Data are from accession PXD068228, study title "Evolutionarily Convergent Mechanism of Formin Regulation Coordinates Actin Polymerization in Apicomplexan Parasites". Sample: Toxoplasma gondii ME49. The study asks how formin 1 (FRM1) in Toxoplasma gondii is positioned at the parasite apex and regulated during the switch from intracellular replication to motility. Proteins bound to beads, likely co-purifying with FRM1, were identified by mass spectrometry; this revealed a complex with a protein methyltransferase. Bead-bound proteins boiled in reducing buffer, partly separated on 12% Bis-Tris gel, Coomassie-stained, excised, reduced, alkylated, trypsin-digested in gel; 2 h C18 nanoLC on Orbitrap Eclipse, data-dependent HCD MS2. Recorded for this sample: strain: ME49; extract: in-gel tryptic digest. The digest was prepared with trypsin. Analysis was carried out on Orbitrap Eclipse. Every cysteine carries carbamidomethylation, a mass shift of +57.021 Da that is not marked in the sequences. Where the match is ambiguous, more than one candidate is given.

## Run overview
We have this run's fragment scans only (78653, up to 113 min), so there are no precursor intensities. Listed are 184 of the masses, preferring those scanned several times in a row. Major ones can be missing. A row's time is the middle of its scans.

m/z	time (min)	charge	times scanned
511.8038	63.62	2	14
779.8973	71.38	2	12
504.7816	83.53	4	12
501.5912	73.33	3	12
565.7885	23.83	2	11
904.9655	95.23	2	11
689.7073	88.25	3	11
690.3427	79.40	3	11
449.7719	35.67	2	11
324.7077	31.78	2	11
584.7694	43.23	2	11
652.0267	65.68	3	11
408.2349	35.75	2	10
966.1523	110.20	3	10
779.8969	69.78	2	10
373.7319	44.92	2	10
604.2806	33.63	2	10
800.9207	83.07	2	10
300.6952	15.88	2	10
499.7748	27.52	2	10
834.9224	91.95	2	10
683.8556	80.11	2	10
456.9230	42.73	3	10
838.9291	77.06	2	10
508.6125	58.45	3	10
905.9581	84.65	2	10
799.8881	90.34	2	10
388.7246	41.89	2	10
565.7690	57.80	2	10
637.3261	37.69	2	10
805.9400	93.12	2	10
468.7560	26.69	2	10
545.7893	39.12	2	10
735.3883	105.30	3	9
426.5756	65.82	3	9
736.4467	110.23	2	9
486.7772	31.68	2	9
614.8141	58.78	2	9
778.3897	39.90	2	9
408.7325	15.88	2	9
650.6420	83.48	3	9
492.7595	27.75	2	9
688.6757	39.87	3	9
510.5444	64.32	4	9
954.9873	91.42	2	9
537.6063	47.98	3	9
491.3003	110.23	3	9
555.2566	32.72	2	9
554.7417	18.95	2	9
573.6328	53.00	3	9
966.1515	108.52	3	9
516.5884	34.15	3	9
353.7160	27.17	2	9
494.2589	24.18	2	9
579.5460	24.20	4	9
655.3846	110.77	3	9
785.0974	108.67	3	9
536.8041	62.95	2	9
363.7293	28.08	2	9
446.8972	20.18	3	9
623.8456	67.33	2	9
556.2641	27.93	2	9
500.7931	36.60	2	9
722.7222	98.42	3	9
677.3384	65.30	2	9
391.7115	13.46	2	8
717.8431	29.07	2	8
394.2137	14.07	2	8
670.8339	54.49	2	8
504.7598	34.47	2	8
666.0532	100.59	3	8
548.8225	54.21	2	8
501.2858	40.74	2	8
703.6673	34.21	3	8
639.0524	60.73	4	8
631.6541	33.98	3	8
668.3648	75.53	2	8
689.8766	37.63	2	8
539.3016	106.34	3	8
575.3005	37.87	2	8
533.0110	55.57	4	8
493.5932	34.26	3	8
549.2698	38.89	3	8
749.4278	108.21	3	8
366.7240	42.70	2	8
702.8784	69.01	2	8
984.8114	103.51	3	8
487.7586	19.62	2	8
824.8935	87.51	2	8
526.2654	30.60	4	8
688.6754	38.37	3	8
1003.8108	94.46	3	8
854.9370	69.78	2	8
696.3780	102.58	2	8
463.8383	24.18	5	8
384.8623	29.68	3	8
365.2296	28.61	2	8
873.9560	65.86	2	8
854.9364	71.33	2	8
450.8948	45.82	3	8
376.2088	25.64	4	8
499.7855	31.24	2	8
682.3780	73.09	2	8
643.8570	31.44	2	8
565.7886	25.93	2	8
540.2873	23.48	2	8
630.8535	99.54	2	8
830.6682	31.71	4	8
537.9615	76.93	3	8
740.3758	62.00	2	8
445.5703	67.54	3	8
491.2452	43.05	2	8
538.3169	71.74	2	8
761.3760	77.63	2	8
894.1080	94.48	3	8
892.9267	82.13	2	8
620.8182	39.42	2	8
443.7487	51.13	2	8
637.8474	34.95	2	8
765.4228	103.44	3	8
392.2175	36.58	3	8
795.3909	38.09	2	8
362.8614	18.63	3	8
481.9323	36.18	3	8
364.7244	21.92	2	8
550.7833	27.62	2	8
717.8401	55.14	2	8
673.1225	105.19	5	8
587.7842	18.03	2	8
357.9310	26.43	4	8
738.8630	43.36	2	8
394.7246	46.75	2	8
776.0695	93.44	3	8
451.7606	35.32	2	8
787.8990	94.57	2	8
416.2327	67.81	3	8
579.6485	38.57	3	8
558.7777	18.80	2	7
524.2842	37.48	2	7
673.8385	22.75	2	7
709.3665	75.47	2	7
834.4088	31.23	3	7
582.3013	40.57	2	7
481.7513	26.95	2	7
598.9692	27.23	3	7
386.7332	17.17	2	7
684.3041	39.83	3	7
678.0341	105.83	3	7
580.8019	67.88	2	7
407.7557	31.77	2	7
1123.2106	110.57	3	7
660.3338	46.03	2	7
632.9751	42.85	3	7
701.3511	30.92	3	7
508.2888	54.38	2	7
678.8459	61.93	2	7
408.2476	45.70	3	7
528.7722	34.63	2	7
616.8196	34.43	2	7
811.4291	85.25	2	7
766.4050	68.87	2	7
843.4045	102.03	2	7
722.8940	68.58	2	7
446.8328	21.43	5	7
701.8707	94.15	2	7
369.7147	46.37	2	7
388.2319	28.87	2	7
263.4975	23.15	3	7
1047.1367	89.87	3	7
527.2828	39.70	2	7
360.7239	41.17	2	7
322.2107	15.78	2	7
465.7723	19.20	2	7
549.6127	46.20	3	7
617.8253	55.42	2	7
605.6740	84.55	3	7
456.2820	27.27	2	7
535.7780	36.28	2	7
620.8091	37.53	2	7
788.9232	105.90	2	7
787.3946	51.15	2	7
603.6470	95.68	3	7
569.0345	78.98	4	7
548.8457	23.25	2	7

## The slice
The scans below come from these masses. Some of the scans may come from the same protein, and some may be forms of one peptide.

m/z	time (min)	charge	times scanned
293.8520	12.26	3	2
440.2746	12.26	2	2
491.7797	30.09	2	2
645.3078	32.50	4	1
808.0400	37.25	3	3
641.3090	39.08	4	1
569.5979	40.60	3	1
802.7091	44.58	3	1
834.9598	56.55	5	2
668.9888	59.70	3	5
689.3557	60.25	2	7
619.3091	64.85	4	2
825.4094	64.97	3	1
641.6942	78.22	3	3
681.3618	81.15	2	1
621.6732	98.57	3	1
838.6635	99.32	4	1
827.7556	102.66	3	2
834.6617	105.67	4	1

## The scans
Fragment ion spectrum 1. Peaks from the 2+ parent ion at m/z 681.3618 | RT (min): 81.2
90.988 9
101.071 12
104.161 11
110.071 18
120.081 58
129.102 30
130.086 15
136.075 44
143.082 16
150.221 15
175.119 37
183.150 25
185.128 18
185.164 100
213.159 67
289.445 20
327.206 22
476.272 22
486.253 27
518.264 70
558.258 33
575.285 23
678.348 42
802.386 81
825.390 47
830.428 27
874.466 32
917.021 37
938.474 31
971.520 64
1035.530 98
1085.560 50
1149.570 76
What it could be:
1) IVNPLM[+15.9949]AMTIDK	95%
Fragment annotation:
129.102: y_1-H2O
130.086: y_1-NH3
185.164: a_2
213.159: b_2
327.206: b_3
476.272: y_4
518.264: y_9(2+)
575.285: y_10(2+)
678.348: y_6
825.390: y_7
938.474: y_8
971.520: y_9-CH4SO
1035.530: y_9
1149.570: y_10

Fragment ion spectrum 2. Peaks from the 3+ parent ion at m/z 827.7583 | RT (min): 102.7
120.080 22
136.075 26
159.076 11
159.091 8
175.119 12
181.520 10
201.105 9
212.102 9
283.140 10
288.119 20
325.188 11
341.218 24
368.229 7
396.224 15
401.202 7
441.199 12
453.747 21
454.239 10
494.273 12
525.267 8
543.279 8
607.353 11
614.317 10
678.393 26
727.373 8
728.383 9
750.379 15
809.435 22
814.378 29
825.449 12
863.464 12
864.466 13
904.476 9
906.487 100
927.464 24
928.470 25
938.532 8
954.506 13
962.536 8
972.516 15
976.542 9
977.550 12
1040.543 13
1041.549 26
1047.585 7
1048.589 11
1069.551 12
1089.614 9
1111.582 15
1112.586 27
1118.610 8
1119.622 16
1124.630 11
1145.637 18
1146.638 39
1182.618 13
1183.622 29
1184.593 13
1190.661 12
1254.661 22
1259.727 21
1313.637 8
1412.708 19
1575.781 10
What it could be:
1) FSLSLVHSTPVEDYPMALTAFR	99%
Fragment annotation:
120.080: imm(F)
136.075: imm(Y)
175.119: y_1
441.199: internal PVED
453.747: y_8(2+)
494.273: y_4
607.353: y_5
678.393: y_6
809.435: y_7
906.487: y_8
954.506: b_9-H2O
972.516: b_9
1412.708: b_13
1575.781: b_14

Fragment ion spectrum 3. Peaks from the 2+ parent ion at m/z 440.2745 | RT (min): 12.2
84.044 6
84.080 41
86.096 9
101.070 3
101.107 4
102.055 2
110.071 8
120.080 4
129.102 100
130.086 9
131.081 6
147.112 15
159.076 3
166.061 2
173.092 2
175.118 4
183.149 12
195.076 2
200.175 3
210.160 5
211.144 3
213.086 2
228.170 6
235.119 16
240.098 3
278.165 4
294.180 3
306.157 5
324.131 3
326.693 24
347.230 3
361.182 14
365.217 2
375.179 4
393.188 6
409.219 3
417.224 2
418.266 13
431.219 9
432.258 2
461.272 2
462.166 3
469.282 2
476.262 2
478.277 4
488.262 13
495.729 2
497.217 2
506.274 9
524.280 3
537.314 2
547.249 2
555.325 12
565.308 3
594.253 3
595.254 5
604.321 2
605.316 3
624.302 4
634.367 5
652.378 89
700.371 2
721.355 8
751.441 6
What it could be:
1) KVPHASIK	99%
Fragment annotation:
84.080: imm(K-NH3)
86.096: imm(L/I)
101.107: a_1
110.071: imm(H)
129.102: y_1-H2O
130.086: y_1-NH3
147.112: y_1
200.175: a_2
210.160: b_2-H2O
211.144: b_2-NH3
228.170: b_2
278.165: y_5(2+)
306.157: internal PHA
326.693: y_6(2+)
347.230: y_3
393.188: internal PHAS
409.219: internal HASI
418.266: y_4
506.274: internal PHASI
537.314: y_5-H2O
555.325: y_5
634.367: y_6-H2O
652.378: y_6
751.441: y_7

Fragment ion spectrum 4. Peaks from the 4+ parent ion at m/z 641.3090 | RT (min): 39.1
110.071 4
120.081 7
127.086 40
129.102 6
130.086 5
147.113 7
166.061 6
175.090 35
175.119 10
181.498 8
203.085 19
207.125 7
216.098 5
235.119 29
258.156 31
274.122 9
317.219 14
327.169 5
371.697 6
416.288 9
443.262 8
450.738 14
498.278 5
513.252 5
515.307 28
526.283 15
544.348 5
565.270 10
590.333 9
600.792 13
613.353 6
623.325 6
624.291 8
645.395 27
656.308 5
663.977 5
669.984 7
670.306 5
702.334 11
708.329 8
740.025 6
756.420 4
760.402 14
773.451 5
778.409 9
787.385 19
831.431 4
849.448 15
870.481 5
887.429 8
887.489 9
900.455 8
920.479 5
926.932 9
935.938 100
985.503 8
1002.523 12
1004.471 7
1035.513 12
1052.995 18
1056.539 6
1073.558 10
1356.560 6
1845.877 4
What it could be:
1) AMAALPHPSAAESQAGGDAAGADPSRR	90%
Fragment annotation:
110.071: imm(H)
175.090: a_2
175.119: y_1
203.085: b_2
207.125: internal PH-CO
216.098: internal SQ
235.119: internal PH
258.156: y_4(2+)
274.122: b_3
327.169: internal PSAA
450.738: y_9(2+)
498.278: y_4-NH3
515.307: y_4
565.270: y_12(2+)
600.792: y_13(2+)
624.291: y_20(3+)
656.308: y_14-NH3(2+)
669.984: y_21(3+)
702.334: y_22(3+)
708.329: y_15(2+)
740.025: y_23(3+)
787.385: y_25(3+)
900.455: y_9
926.932: y_20-H2O(2+)
935.938: y_20(2+)
1004.471: y_21(2+)
1052.995: y_22(2+)
Likely also present: KSQVFSTAADNQTQVGIK (3+, m/z 641.34): y_1 147.113, y_3 317.219, y_4 416.288, b_4 443.262, y_5 544.348, b_5 590.333, y_6 645.395, y_7 773.451, b_7 778.409, b_8 849.448, y_9 1002.523, b_10 1035.513, y_10 1073.558

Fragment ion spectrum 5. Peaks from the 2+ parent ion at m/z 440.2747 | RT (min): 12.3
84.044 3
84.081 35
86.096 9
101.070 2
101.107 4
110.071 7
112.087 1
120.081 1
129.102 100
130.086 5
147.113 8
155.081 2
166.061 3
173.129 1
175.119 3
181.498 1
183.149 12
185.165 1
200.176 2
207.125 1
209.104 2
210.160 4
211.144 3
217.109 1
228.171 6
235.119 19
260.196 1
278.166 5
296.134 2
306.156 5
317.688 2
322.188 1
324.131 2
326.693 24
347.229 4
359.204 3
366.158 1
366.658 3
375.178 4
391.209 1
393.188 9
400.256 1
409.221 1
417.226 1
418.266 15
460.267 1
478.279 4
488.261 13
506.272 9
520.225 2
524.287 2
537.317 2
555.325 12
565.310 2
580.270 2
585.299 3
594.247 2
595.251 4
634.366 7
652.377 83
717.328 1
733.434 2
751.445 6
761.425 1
The same precursor as scan 3 and at about the same time. Recurring here: that scan's y_1, y_3, y_4, y_5, y_5(2+), y_6, y_6(2+) and y_7.
What it could be:
1) KVPHASIK	99%
Fragment annotation:
84.081: imm(K-NH3)
86.096: imm(L/I)
101.107: a_1
110.071: imm(H)
129.102: y_1-H2O
130.086: y_1-NH3
147.113: y_1
200.176: a_2
207.125: internal PH-CO
209.104: internal HA
210.160: b_2-H2O
211.144: b_2-NH3
228.171: b_2
235.119: internal PH
260.196: y_2
278.166: y_5(2+)
296.134: internal HAS
306.156: internal PHA
317.688: y_6-H2O(2+)
326.693: y_6(2+)
347.229: y_3
393.188: internal PHAS
400.256: y_4-H2O
409.221: internal HASI
418.266: y_4
506.272: internal PHASI
537.317: y_5-H2O
555.325: y_5
634.366: y_6-H2O
652.377: y_6
733.434: b_7
751.445: y_7

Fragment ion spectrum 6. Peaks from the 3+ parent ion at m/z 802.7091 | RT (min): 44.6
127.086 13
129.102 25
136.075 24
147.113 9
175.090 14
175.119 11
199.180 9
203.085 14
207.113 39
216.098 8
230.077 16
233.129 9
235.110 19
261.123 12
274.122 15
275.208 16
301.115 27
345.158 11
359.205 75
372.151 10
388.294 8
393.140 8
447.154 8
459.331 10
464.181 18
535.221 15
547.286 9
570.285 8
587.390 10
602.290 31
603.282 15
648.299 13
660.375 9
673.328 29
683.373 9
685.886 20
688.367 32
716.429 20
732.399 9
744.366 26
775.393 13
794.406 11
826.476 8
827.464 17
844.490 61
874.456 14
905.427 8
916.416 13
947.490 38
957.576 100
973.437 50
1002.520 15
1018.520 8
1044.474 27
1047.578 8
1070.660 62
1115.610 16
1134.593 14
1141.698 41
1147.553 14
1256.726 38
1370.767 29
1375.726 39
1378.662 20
Relative to scan 4, this peptide measures about 156.10 Da lighter. Shared peaks include that scan's b_2, b_3 and y_1. Shifted by that mass: scan 4's y_4 to 359.205 (y_3 here), y_9 to 744.366 (y_8 here).
What it could be:
1) AMAALPHPSAAESQAGGDAAGADPSR	99%
Fragment annotation:
175.090: a_2
175.119: y_1
203.085: b_2
230.077: internal GGD
274.122: b_3
301.115: internal AGGD
345.158: b_4
359.205: y_3
602.290: y_6
673.328: y_7
744.366: y_8
916.416: y_10
973.437: y_11
1018.520: b_11
1044.474: y_12
1147.553: b_12
Likely also present: AYNDALIQEQALKK (2+, m/z 802.93): y_1 147.113, b_2 235.110, y_2 275.208, y_3 388.294, y_4 459.331, b_4 464.181, y_5 587.390, b_6 648.299, y_6 716.429, y_7 844.490, y_8 957.576, y_9 1070.660, y_10 1141.698, y_11 1256.726, y_12 1370.767

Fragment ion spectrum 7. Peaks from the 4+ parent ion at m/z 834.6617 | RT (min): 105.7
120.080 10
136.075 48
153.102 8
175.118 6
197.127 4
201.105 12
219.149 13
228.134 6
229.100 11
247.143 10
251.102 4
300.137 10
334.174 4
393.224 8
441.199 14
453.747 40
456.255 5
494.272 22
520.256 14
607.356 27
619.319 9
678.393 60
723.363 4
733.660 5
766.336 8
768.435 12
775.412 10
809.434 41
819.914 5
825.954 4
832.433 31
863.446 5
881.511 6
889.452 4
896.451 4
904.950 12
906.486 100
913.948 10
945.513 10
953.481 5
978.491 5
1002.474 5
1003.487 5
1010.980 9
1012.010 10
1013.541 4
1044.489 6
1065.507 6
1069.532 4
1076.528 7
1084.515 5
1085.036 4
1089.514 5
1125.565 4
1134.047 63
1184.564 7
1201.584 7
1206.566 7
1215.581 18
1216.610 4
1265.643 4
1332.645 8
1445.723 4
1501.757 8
Compared with scan 2, the neutral mass is about 854.36 Da heavier. Shared peaks include scan 2's y_1, y_4, y_5, y_6, y_7, y_8 and y_8(2+).
What it could be:
1) VFSYDDKFSLSLVHSTPVEDYPMALTAFR	99%
Fragment annotation:
120.080: imm(F)
136.075: imm(Y)
175.118: y_1
197.127: internal PV
201.105: internal PM-CO
219.149: a_2
229.100: internal PM
247.143: b_2
251.102: internal SY
300.137: internal PMA
334.174: b_3
393.224: y_3
441.199: internal PVED
453.747: y_8(2+)
494.272: y_4
607.356: y_5
678.393: y_6
809.434: y_7
819.914: b_14(2+)
889.452: y_8-NH3
904.950: b_16-H2O(2+)
906.486: y_8
913.948: b_16(2+)
953.481: b_17-H2O(2+)
1003.487: b_18-NH3(2+)
1012.010: b_18(2+)
1076.528: b_19(2+)
1134.047: b_20(2+)
1184.564: y_10
1206.566: b_21-H2O(2+)
1215.581: b_21(2+)
1501.757: b_13

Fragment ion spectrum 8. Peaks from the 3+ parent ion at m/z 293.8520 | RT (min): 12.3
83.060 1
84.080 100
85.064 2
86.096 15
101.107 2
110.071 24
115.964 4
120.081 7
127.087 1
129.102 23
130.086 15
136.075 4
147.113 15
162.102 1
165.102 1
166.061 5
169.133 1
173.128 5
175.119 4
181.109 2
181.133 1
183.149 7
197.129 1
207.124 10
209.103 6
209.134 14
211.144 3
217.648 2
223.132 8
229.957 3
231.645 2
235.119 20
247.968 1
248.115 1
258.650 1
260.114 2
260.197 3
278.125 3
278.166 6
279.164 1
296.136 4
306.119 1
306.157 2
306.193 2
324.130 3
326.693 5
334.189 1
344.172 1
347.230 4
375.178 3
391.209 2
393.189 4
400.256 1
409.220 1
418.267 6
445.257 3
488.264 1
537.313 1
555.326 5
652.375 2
The same neutral mass as scan 3, at another charge and at about the same time. The peaks in common include that scan's y_1, y_3, y_4, y_5, y_5(2+), y_6 and y_6(2+).
What it could be:
1) KVPHASIK	99%
Fragment annotation:
84.080: imm(K-NH3)
86.096: imm(L/I)
101.107: a_1
110.071: imm(H)
129.102: y_1-H2O
130.086: y_1-NH3
147.113: y_1
211.144: b_2-NH3
223.132: b_4-NH3(2+)
231.645: b_4(2+)
258.650: b_5-NH3(2+)
260.197: y_2
278.125: internal HAS-H2O
278.166: y_5(2+)
296.136: internal HAS
306.157: internal PHA
326.693: y_6(2+)
334.189: internal VPH
347.230: y_3
393.189: internal PHAS
400.256: y_4-H2O
409.220: internal HASI
418.267: y_4
445.257: b_4-NH3
537.313: y_5-H2O
555.326: y_5
652.375: y_6

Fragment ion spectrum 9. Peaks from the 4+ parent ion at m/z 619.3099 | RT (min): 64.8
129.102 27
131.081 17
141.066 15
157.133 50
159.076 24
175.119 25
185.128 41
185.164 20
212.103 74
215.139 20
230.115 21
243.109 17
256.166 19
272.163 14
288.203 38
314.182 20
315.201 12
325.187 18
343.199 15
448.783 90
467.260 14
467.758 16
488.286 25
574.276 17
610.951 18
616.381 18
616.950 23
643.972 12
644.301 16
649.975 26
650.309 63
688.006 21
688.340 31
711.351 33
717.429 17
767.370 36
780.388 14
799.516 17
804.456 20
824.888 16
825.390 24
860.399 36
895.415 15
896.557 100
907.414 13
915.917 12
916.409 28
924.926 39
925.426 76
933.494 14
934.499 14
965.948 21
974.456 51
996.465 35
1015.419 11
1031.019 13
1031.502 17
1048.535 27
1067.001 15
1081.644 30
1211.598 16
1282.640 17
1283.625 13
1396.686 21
What it could be:
1) ASALAIVEADHNAYDESTKAEIR	99%
Fragment annotation:
131.081: a_2
141.066: b_2-H2O
157.133: internal AL-CO
159.076: b_2
175.119: y_1
185.128: internal AL
212.103: b_3-H2O
230.115: b_3
256.166: internal ALA
272.163: internal SAL
288.203: y_2
325.187: b_4-H2O
343.199: b_4
467.260: y_8(2+)
467.758: y_8(2+) 13C
488.286: y_4
616.381: y_5
616.950: y_16(3+)
649.975: y_17(3+)
711.351: y_19(3+)
717.429: y_6
767.370: y_13(2+)
804.456: y_7
824.888: y_14(2+)
825.390: y_14(2+) 13C
860.399: y_15(2+)
915.917: y_16-H2O(2+)
916.409: y_16-NH3(2+)
924.926: y_16(2+)
925.426: y_16(2+) 13C
933.494: y_8
934.499: y_8 13C
965.948: y_17-NH3(2+)
974.456: y_17(2+)
1031.502: y_9-NH3
1048.535: y_9
1211.598: y_10
1282.640: y_11
1396.686: y_12

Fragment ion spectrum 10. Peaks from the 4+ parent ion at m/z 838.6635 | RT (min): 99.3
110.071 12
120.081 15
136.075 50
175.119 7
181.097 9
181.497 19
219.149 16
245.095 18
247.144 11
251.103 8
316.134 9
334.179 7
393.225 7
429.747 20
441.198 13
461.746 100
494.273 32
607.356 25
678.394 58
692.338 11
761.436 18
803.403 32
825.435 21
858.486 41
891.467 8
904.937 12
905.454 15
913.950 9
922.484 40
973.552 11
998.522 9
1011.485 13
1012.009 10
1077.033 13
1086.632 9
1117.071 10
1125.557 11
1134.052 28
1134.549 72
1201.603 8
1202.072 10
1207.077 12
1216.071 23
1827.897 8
Against scan 7, this peptide measures about 16.01 Da heavier. Recurring here: that scan's b_16(2+), b_18(2+), b_20(2+), y_1, y_3, y_4, y_5 and y_6. Shifted by that mass, divided by the ion's charge: that scan's y_7 to 825.435, y_8 to 922.484, y_8(2+) to 461.746.
What it could be:
1) VFSYDDKFSLSLVHSTPVEDYPM[+15.9949]ALTAFR	90%
Fragment annotation:
110.071: imm(H)
120.081: imm(F)
136.075: imm(Y)
175.119: y_1
219.149: a_2
245.095: internal PM[+15.9949]
247.144: b_2
251.103: internal SY
316.134: internal PM[+15.9949]A
334.179: b_3
393.225: y_3
429.747: y_8-CH4SO(2+)
441.198: internal PVED
461.746: y_8(2+)
494.273: y_4
607.356: y_5
678.394: y_6
761.436: y_7-CH4SO
825.435: y_7
858.486: y_8-CH4SO
904.937: b_16-H2O(2+)
905.454: y_8-NH3
913.950: b_16(2+)
922.484: y_8
1012.009: b_18(2+)
1134.052: b_20(2+)
1134.549: b_20(2+) 13C
1207.077: b_21-NH3(2+)

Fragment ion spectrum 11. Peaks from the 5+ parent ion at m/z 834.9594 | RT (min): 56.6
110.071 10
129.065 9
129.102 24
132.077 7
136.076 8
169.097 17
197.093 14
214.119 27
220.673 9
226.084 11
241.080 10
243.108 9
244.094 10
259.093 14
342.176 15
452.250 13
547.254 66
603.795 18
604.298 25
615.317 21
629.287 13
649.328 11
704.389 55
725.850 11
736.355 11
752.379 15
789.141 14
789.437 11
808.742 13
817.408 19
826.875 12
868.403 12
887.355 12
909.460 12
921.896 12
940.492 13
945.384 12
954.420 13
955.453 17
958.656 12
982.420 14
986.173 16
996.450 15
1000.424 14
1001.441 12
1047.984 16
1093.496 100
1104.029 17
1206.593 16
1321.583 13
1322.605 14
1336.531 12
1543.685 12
What it could be:
1) VNQEEEEDKEETDDM[+15.9949]QLEEKEQQDLPEDHYGTFK	90%
Fragment annotation:
110.071: imm(H)
129.102: y_1-H2O
136.076: imm(Y)
197.093: b_2-NH3
214.119: b_2
342.176: b_3
452.250: y_4
547.254: y_9(2+)
603.795: y_10(2+)
604.298: y_10(2+) 13C
615.317: y_5
752.379: y_6
996.450: y_8
1093.496: y_9
1206.593: y_10
1321.583: y_11

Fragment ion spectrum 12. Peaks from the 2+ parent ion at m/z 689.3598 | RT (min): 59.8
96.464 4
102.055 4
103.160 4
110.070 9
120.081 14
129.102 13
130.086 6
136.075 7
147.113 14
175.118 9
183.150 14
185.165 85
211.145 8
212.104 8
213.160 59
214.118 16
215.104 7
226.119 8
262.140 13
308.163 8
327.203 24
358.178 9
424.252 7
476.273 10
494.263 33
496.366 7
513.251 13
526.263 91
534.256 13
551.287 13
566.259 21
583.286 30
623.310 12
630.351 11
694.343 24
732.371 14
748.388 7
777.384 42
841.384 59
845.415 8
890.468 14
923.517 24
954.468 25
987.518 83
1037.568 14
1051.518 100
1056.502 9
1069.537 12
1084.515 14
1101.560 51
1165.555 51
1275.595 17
Compared with scan 1, the neutral mass is about 16.00 Da heavier. Shared peaks include scan 1's b_2, b_3 and y_4. Shifted by that mass, divided by the ion's charge: that scan's y_6 to 694.343, y_7 to 841.384, y_8 to 954.468, y_9 to 1051.518, y_9(2+) to 526.263.
What it could be:
1) IVNPLM[+15.9949]AM[+15.9949]TIDK	99%
Fragment annotation:
129.102: y_1-H2O
130.086: y_1-NH3
147.113: y_1
183.150: internal PL-CO
185.165: a_2
211.145: internal PL
212.104: internal NP
213.160: b_2
214.118: internal VN
262.140: y_2
327.203: b_3
358.178: internal PLM[+15.9949]
424.252: b_4
476.273: y_4
494.263: y_9-CH4SO(2+)
526.263: y_9(2+)
551.287: y_10-CH4SO(2+)
583.286: y_10(2+)
623.310: y_5
630.351: y_6-CH4SO
694.343: y_6
777.384: y_7-CH4SO
841.384: y_7
890.468: y_8-CH4SO
954.468: y_8
987.518: y_9-CH4SO
1051.518: y_9
1101.560: y_10-CH4SO
1165.555: y_10

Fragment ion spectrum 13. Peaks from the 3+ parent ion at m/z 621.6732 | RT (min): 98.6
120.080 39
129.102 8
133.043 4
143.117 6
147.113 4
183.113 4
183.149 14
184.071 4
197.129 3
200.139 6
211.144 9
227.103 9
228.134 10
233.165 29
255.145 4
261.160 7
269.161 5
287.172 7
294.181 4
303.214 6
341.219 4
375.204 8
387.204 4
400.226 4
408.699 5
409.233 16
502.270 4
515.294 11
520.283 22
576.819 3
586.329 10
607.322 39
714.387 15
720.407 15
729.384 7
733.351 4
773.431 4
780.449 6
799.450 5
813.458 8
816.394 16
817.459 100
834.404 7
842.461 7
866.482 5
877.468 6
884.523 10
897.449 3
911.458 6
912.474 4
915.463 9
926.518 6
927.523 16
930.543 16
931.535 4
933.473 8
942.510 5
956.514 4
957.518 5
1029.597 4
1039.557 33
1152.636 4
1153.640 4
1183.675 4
What it could be:
1) LGETFGQTVLPLSFTPR	90%
Fragment annotation:
120.080: imm(F)
143.117: a_2
183.149: internal LP-CO
211.144: internal LP
255.145: y_2-NH3
400.226: y_7-H2O(2+)
409.233: y_7(2+)
502.270: y_4-H2O
520.283: y_4
607.322: y_5
720.407: y_6
733.351: b_7
773.431: y_14-H2O(2+)
799.450: y_7-H2O
816.394: b_8-H2O
817.459: y_7
834.404: b_8
915.463: b_9-H2O
930.543: y_8
933.473: b_9
1029.597: y_9
Likely also present: FLNLIKPVMCILPEVQAPDRK (4+, m/z 621.10): y_1 147.113, b_2 261.160, y_2 303.214, b_3 375.204, y_4 515.294, y_5 586.329, y_6 714.387, y_7 813.458, y_9 1039.557, y_10 1152.636

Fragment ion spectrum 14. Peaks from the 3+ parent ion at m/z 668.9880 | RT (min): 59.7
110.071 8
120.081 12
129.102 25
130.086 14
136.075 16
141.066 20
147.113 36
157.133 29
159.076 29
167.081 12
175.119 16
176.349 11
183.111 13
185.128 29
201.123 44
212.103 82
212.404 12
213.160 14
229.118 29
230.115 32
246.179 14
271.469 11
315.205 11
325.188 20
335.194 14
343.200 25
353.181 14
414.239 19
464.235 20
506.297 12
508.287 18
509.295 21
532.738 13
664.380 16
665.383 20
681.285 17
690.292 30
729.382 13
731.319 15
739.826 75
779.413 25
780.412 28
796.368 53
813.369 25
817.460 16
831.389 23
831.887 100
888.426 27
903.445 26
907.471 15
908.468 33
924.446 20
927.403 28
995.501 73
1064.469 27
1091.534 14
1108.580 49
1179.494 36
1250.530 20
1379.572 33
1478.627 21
Relative to scan 9, the neutral mass is about 469.27 Da lighter. The peaks in common include that scan's b_2, b_3 and b_4. Moved by the same mass: scan 9's y_5 to 147.113 (y_1 here), y_7 to 335.194 (y_3 here), y_8 to 464.235 (y_4 here), y_11 to 813.369 (y_7 here), y_12 to 927.403 (y_8 here).
What it could be:
1) ASALAIVEADHNAYDESTK	99%
Fragment annotation:
110.071: imm(H)
129.102: y_1-H2O
130.086: y_1-NH3
136.075: imm(Y)
141.066: b_2-H2O
147.113: y_1
157.133: internal AL-CO
159.076: b_2
185.128: internal AL
201.123: internal VE-CO
212.103: b_3-H2O
213.160: internal IV
229.118: internal VE
230.115: b_3
315.205: a_4
325.188: b_4-H2O
335.194: y_3
343.200: b_4
414.239: b_5
464.235: y_4
532.738: y_9(2+)
681.285: y_12-H2O(2+)
690.292: y_12(2+)
731.319: y_13-NH3(2+)
739.826: y_13(2+)
796.368: y_14(2+)
813.369: y_7
831.887: y_15(2+)
888.426: y_16(2+)
927.403: y_8
1064.469: y_9
1179.494: y_10
1250.530: y_11
1379.572: y_12
1478.627: y_13

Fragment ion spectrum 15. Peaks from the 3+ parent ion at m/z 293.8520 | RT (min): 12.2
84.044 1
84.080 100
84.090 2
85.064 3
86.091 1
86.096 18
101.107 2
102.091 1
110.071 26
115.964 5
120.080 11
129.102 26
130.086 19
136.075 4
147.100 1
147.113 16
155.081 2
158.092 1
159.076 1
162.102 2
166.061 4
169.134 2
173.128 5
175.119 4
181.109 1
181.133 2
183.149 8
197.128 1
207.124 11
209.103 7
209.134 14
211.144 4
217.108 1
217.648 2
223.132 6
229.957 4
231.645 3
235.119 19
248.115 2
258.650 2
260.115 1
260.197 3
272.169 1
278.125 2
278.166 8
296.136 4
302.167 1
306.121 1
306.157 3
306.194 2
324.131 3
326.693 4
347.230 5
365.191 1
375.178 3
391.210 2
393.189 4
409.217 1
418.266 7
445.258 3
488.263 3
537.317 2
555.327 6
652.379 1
The same precursor as scan 8 and at about the same time. Recurring here: scan 8's y_1, y_2, y_3, y_4, y_5, y_5(2+), y_6 and y_6(2+).
What it could be:
1) KVPHASIK	99%
Fragment annotation:
84.080: imm(K-NH3)
86.096: imm(L/I)
101.107: a_1
110.071: imm(H)
129.102: y_1-H2O
130.086: y_1-NH3
147.113: y_1
211.144: b_2-NH3
223.132: b_4-NH3(2+)
231.645: b_4(2+)
258.650: b_5-NH3(2+)
260.197: y_2
278.125: internal HAS-H2O
278.166: y_5(2+)
296.136: internal HAS
302.167: b_6-NH3(2+)
306.157: internal PHA
326.693: y_6(2+)
347.230: y_3
393.189: internal PHAS
409.217: internal HASI
418.266: y_4
445.258: b_4-NH3
537.317: y_5-H2O
555.327: y_5
652.379: y_6

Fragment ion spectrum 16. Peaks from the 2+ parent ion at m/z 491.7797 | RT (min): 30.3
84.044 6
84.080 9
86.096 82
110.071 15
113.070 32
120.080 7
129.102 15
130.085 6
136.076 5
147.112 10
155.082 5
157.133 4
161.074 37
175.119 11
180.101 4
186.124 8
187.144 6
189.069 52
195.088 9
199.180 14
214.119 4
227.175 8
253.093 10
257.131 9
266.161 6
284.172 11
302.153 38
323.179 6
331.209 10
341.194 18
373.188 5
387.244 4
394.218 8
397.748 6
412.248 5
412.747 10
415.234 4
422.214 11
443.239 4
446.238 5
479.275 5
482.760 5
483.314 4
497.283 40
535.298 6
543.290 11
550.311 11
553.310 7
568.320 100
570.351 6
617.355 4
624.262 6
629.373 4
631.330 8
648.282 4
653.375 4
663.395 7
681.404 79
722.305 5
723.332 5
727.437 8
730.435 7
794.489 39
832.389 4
What it could be:
1) GMLLAGVGHK	99%
Fragment annotation:
84.080: imm(K-NH3)
86.096: imm(L/I)
110.071: imm(H)
129.102: y_1-H2O
130.085: y_1-NH3
147.112: y_1
161.074: a_2
189.069: b_2
195.088: internal GH
199.180: internal LL-CO
214.119: internal GVG
227.175: internal LL
266.161: y_2-H2O
284.172: y_2
302.153: b_3
341.194: y_3
387.244: a_4
397.748: y_8(2+)
415.234: b_4
497.283: y_5
568.320: y_6
681.404: y_7
794.489: y_8

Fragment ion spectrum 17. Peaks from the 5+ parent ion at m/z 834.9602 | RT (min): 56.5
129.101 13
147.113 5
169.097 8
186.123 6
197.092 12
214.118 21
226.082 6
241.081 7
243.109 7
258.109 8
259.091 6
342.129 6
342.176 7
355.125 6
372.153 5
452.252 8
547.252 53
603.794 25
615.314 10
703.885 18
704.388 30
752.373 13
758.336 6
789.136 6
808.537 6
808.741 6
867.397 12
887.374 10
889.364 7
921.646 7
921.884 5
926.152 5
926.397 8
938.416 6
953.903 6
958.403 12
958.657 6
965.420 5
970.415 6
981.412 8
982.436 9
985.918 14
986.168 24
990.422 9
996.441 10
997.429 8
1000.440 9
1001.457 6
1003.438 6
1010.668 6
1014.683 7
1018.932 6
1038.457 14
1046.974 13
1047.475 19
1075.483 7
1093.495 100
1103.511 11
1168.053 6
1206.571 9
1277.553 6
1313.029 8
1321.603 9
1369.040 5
The same precursor as scan 11 and at about the same time. The peaks in common include that scan's y_5, y_6, y_8, y_9, y_9(2+), y_10, y_10(2+) and y_11.
What it could be:
1) VNQEEEEDKEETDDM[+15.9949]QLEEKEQQDLPEDHYGTFK	90%
Fragment annotation:
129.101: y_1-H2O
147.113: y_1
186.123: a_2
197.092: b_2-NH3
214.118: b_2
241.081: internal EE-H2O
243.109: internal NQ
258.109: internal QE
259.091: internal EE
342.129: internal PED
342.176: b_3
372.153: internal NQE
452.252: y_4
547.252: y_9(2+)
603.794: y_10(2+)
615.314: y_5
752.373: y_6
867.397: y_7
996.441: y_8
1038.457: y_17-NH3(2+)
1046.974: y_17(2+)
1047.475: y_17(2+) 13C
1075.483: y_9-H2O
1093.495: y_9
1103.511: y_18(2+)
1206.571: y_10
1321.603: y_11

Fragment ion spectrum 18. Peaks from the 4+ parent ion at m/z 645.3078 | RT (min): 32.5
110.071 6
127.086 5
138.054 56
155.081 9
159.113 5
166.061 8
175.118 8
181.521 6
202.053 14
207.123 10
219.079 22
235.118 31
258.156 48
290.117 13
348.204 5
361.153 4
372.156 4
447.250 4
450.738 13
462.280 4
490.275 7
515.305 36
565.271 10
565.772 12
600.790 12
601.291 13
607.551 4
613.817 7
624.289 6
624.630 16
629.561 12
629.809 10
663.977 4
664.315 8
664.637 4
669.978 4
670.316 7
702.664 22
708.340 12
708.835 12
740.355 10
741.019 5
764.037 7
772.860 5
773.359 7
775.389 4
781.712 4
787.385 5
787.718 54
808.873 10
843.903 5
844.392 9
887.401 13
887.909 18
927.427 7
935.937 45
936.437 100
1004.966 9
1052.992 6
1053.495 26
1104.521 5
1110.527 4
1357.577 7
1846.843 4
Compared with scan 4, the neutral mass is about 16.00 Da heavier. Shared peaks include scan 4's y_9(2+), y_12(2+), y_13(2+), y_20(2+), y_20(3+), y_21(3+), y_22(2+) and y_25(3+). Shifted by that mass: that scan's b_2 to 219.079, b_3 to 290.117.
What it could be:
1) AM[+15.9949]AALPHPSAAESQAGGDAAGADPSRR	99%
Fragment annotation:
110.071: imm(H)
155.081: b_2-CH4SO
175.118: y_1
219.079: b_2
258.156: y_4(2+)
290.117: b_3
348.204: internal LPH
361.153: b_4
450.738: y_9(2+)
515.305: y_4
565.271: y_12(2+)
565.772: y_12(2+) 13C
600.790: y_13(2+)
601.291: y_13(2+) 13C
624.289: y_20(3+)
669.978: y_21(3+)
670.316: y_21(3+) 13C
708.340: b_7
772.860: y_16(2+)
773.359: b_17-H2O(2+)
787.385: y_25(3+)
843.903: y_18(2+)
887.401: y_19(2+)
887.909: y_19(2+) 13C
927.427: y_20-NH3(2+)
935.937: y_20(2+)
936.437: y_20(2+) 13C
1052.992: y_22(2+)

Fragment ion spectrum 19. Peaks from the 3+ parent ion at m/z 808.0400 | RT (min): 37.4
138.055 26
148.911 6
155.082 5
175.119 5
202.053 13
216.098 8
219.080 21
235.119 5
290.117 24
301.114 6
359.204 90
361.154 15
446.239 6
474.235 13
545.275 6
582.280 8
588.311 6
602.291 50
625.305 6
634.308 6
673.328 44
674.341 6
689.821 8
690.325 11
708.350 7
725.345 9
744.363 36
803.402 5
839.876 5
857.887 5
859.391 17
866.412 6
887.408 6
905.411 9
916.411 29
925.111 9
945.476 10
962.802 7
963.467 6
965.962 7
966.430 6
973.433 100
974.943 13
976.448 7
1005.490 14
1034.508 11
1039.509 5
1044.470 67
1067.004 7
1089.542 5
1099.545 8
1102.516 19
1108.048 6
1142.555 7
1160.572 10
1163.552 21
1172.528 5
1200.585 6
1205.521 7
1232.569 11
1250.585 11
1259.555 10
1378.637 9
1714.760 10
Compared with scan 6, this peptide measures about 15.99 Da heavier. Shared peaks include that scan's y_1, y_3, y_6, y_7, y_8, y_10, y_11 and y_12. Moved by the same mass: that scan's b_2 to 219.080, b_3 to 290.117, b_4 to 361.154, b_11 to 1034.508, b_12 to 1163.552.
What it could be:
1) AM[+15.9949]AALPHPSAAESQAGGDAAGADPSR	99%
Fragment annotation:
155.082: b_2-CH4SO
175.119: y_1
216.098: internal SQ
219.080: b_2
235.119: internal PH
290.117: b_3
301.114: internal AGGD
359.204: y_3
361.154: b_4
474.235: b_5
582.280: b_12(2+)
602.291: y_6
673.328: y_7
689.821: b_14(2+)
690.325: b_14(2+) 13C
708.350: b_7
725.345: b_15(2+)
744.363: y_8
839.876: b_18(2+)
857.887: y_19(2+)
859.391: y_9
916.411: y_10
963.467: b_10
966.430: b_22-NH3(2+)
973.433: y_11
974.943: b_22(2+)
1034.508: b_11
1044.470: y_12
1067.004: y_23(2+)
1102.516: y_24(2+)
1163.552: b_12
1172.528: y_13
1232.569: b_13-H2O
1250.585: b_13
1259.555: y_14
1378.637: b_14
1714.760: y_19

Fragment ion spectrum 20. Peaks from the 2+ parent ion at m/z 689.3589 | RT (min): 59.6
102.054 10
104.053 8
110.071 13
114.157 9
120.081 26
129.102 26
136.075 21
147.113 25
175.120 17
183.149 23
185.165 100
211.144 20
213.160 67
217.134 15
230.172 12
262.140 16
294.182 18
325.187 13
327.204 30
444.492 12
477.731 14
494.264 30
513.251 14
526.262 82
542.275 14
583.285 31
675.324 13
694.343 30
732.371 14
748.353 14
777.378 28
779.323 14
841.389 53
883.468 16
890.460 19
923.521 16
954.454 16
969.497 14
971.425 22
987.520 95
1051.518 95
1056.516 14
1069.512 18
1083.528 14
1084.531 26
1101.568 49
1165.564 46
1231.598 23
The same precursor as scan 12 and at about the same time. Shared peaks include scan 12's y_2, y_6, y_7, y_8, y_9, y_9(2+), y_10 and y_10(2+).
What it could be:
1) IVNPLM[+15.9949]AM[+15.9949]TIDK	99%
Fragment annotation:
104.053: imm(M)
129.102: y_1-H2O
147.113: y_1
183.149: internal PL-CO
185.165: a_2
211.144: internal PL
213.160: b_2
262.140: y_2
325.187: internal NPL
327.204: b_3
477.731: y_8(2+)
494.264: y_9-CH4SO(2+)
526.262: y_9(2+)
583.285: y_10(2+)
694.343: y_6
777.378: y_7-CH4SO
841.389: y_7
890.460: y_8-CH4SO
954.454: y_8
987.520: y_9-CH4SO
1051.518: y_9
1101.568: y_10-CH4SO
1165.564: y_10
1231.598: b_11

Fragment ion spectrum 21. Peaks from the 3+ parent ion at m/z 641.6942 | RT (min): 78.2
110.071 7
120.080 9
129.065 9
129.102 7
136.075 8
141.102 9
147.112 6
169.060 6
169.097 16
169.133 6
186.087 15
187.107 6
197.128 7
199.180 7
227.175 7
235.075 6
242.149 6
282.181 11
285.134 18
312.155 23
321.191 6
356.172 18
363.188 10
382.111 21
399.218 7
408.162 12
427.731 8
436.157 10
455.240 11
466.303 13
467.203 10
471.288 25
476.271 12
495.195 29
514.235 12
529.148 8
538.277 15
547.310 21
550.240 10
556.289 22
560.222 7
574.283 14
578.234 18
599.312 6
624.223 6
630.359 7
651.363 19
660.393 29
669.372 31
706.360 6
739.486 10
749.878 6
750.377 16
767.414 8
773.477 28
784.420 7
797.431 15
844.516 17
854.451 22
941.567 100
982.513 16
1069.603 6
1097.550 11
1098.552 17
What it could be:
1) FHAVTLQGQPAILALSEK	99%
Fragment annotation:
110.071: imm(H)
120.080: imm(F)
129.102: y_1-H2O
141.102: internal PA-CO
147.112: y_1
169.097: internal PA
186.087: internal QG
199.180: internal IL-CO
227.175: internal IL
242.149: internal LQ
282.181: internal PAI
285.134: b_2
356.172: b_3
363.188: y_3
399.218: b_7(2+)
427.731: b_8(2+)
455.240: b_4
466.303: internal PAILA
471.288: y_9(2+)
476.271: y_4
538.277: b_5-H2O
547.310: y_5
556.289: b_5
651.363: b_6-H2O
660.393: y_6
669.372: b_6
773.477: y_7
797.431: b_7
844.516: y_8
854.451: b_8
941.567: y_9
982.513: b_9

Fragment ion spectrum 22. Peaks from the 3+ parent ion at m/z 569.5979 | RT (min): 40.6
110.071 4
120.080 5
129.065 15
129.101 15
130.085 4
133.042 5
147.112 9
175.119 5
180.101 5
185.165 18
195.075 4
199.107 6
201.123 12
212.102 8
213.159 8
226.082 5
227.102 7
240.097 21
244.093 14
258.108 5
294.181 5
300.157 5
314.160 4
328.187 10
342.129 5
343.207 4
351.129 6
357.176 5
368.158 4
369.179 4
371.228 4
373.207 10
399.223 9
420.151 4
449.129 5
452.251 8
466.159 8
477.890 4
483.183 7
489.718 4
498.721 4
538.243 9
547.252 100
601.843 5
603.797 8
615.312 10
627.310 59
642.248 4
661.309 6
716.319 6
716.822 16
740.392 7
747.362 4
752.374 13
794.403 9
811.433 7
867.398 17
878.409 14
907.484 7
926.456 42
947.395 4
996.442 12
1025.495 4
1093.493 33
Compared with scan 11, this peptide measures about 2463.99 Da lighter. Recurring here: scan 11's y_4, y_5, y_6, y_8, y_9, y_9(2+) and y_10(2+).
What it could be:
1) EQQDLPEDHYGTFK	90%
Fragment annotation:
110.071: imm(H)
120.080: imm(F)
129.101: y_1-H2O
130.085: y_1-NH3
147.112: y_1
199.107: internal PE-CO
227.102: internal PE
240.097: b_2-H2O
244.093: internal QD
258.108: b_2
294.181: y_2
342.129: internal PED
357.176: internal QDL
368.158: b_3-H2O
452.251: y_4
483.183: b_4-H2O
489.718: y_8-H2O(2+)
498.721: y_8(2+)
538.243: y_9-H2O(2+)
547.252: y_9(2+)
603.797: y_10(2+)
615.312: y_5
642.248: internal PEDHY
661.309: y_11(2+)
716.822: y_12-NH3(2+)
752.374: y_6
867.398: y_7
996.442: y_8
1093.493: y_9
Likely also present: IVDALPPEER (2+, m/z 569.81): y_1 175.119, b_2 213.159, b_3 328.187, b_4 399.223, y_5 627.310, y_6 740.392, y_7 811.433, y_8 926.456

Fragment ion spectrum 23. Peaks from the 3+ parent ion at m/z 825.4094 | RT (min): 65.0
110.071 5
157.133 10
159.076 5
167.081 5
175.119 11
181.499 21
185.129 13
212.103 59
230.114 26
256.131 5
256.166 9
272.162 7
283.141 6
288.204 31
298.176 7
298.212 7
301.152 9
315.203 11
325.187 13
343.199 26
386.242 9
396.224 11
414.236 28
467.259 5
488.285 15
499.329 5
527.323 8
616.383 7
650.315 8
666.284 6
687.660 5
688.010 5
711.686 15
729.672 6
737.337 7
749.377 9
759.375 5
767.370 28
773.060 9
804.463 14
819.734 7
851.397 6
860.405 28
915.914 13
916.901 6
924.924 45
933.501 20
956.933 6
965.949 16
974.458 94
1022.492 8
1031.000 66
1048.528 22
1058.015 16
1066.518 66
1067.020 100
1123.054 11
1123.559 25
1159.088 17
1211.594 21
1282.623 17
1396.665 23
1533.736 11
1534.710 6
Same neutral mass as scan 9, in a different charge state and at about the same time. Shared peaks include scan 9's y_9, y_10, y_11, y_12, y_13(2+), y_15(2+), y_16(2+) and y_17(2+).
What it could be:
1) ASALAIVEADHNAYDESTKAEIR	99%
Fragment annotation:
110.071: imm(H)
157.133: internal AL-CO
159.076: b_2
175.119: y_1
185.129: internal AL
212.103: b_3-H2O
230.114: b_3
256.166: internal ALA
272.162: internal SAL
288.204: y_2
298.212: internal LAI
315.203: a_4
325.187: b_4-H2O
343.199: b_4
386.242: a_5
396.224: b_5-H2O
414.236: b_5
467.259: y_8(2+)
488.285: y_4
499.329: a_6
527.323: b_6
616.383: y_5
767.370: y_13(2+)
804.463: y_7
819.734: prec-NH3(3+)
851.397: y_15-H2O(2+)
860.405: y_15(2+)
915.914: y_16-H2O(2+)
924.924: y_16(2+)
933.501: y_8
965.949: y_17-NH3(2+)
974.458: y_17(2+)
1022.492: y_18-NH3(2+)
1031.000: y_18(2+)
1048.528: y_9
1058.015: y_19-NH3(2+)
1066.518: y_19(2+)
1067.020: y_19(2+) 13C
1123.054: y_20(2+)
1123.559: y_20(2+) 13C
1211.594: y_10
1282.623: y_11
1396.665: y_12
1533.736: y_13

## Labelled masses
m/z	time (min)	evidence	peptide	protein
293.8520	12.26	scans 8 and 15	KVPHASIK	Splicing factor 3b, subunit 3, putative (A0A125YIG4)
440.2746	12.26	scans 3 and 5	KVPHASIK	Splicing factor 3b, subunit 3, putative (A0A125YIG4)
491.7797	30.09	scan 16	GMLLAGVGHK	Splicing factor 3b, subunit 3, putative (A0A125YIG4)
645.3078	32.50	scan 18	AM[+15.9949]AALPHPSAAESQAGGDAAGADPSRR	Splicing factor 3b, subunit 3, putative (A0A125YIG4)
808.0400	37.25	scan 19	AM[+15.9949]AALPHPSAAESQAGGDAAGADPSR	Splicing factor 3b, subunit 3, putative (A0A125YIG4)
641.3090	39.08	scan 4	AMAALPHPSAAESQAGGDAAGADPSRR	Splicing factor 3b, subunit 3, putative (A0A125YIG4)
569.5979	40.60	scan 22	EQQDLPEDHYGTFK	Splicing factor 3b, subunit 3, putative (A0A125YIG4)
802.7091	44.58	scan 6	AMAALPHPSAAESQAGGDAAGADPSR	Splicing factor 3b, subunit 3, putative (A0A125YIG4)
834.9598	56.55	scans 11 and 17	VNQEEEEDKEETDDM[+15.9949]QLEEKEQQDLPEDHYGTFK	Splicing factor 3b, subunit 3, putative (A0A125YIG4)
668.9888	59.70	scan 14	ASALAIVEADHNAYDESTK	Splicing factor 3b, subunit 3, putative (A0A125YIG4)
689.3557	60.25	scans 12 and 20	IVNPLM[+15.9949]AM[+15.9949]TIDK	Splicing factor 3b, subunit 3, putative (A0A125YIG4)
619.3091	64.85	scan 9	ASALAIVEADHNAYDESTKAEIR	Splicing factor 3b, subunit 3, putative (A0A125YIG4)
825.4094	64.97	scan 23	ASALAIVEADHNAYDESTKAEIR	Splicing factor 3b, subunit 3, putative (A0A125YIG4)
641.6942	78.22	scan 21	FHAVTLQGQPAILALSEK	Splicing factor 3b, subunit 3, putative (A0A125YIG4)
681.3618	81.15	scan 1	IVNPLM[+15.9949]AMTIDK	Splicing factor 3b, subunit 3, putative (A0A125YIG4)
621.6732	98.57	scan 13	LGETFGQTVLPLSFTPR	Splicing factor 3b, subunit 3, putative (A0A125YIG4)
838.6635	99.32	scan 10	VFSYDDKFSLSLVHSTPVEDYPM[+15.9949]ALTAFR	Splicing factor 3b, subunit 3, putative (A0A125YIG4)
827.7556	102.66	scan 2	FSLSLVHSTPVEDYPMALTAFR	Splicing factor 3b, subunit 3, putative (A0A125YIG4)
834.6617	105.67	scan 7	VFSYDDKFSLSLVHSTPVEDYPMALTAFR	Splicing factor 3b, subunit 3, putative (A0A125YIG4)

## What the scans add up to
- Scans 1, 2, 3, 4, 5, 6, 7, 8, 9, 10, 11, 12, 13, 14, 15, 16, 17, 18, 19, 20, 21, 22 and 23: 13 peptides of Splicing factor 3b, subunit 3, putative (TGME49_230960, A0A125YIG4). These scans cover residues 701-718, 770-836, 844-877, 889-900 and 937-983 of its 1233 residues.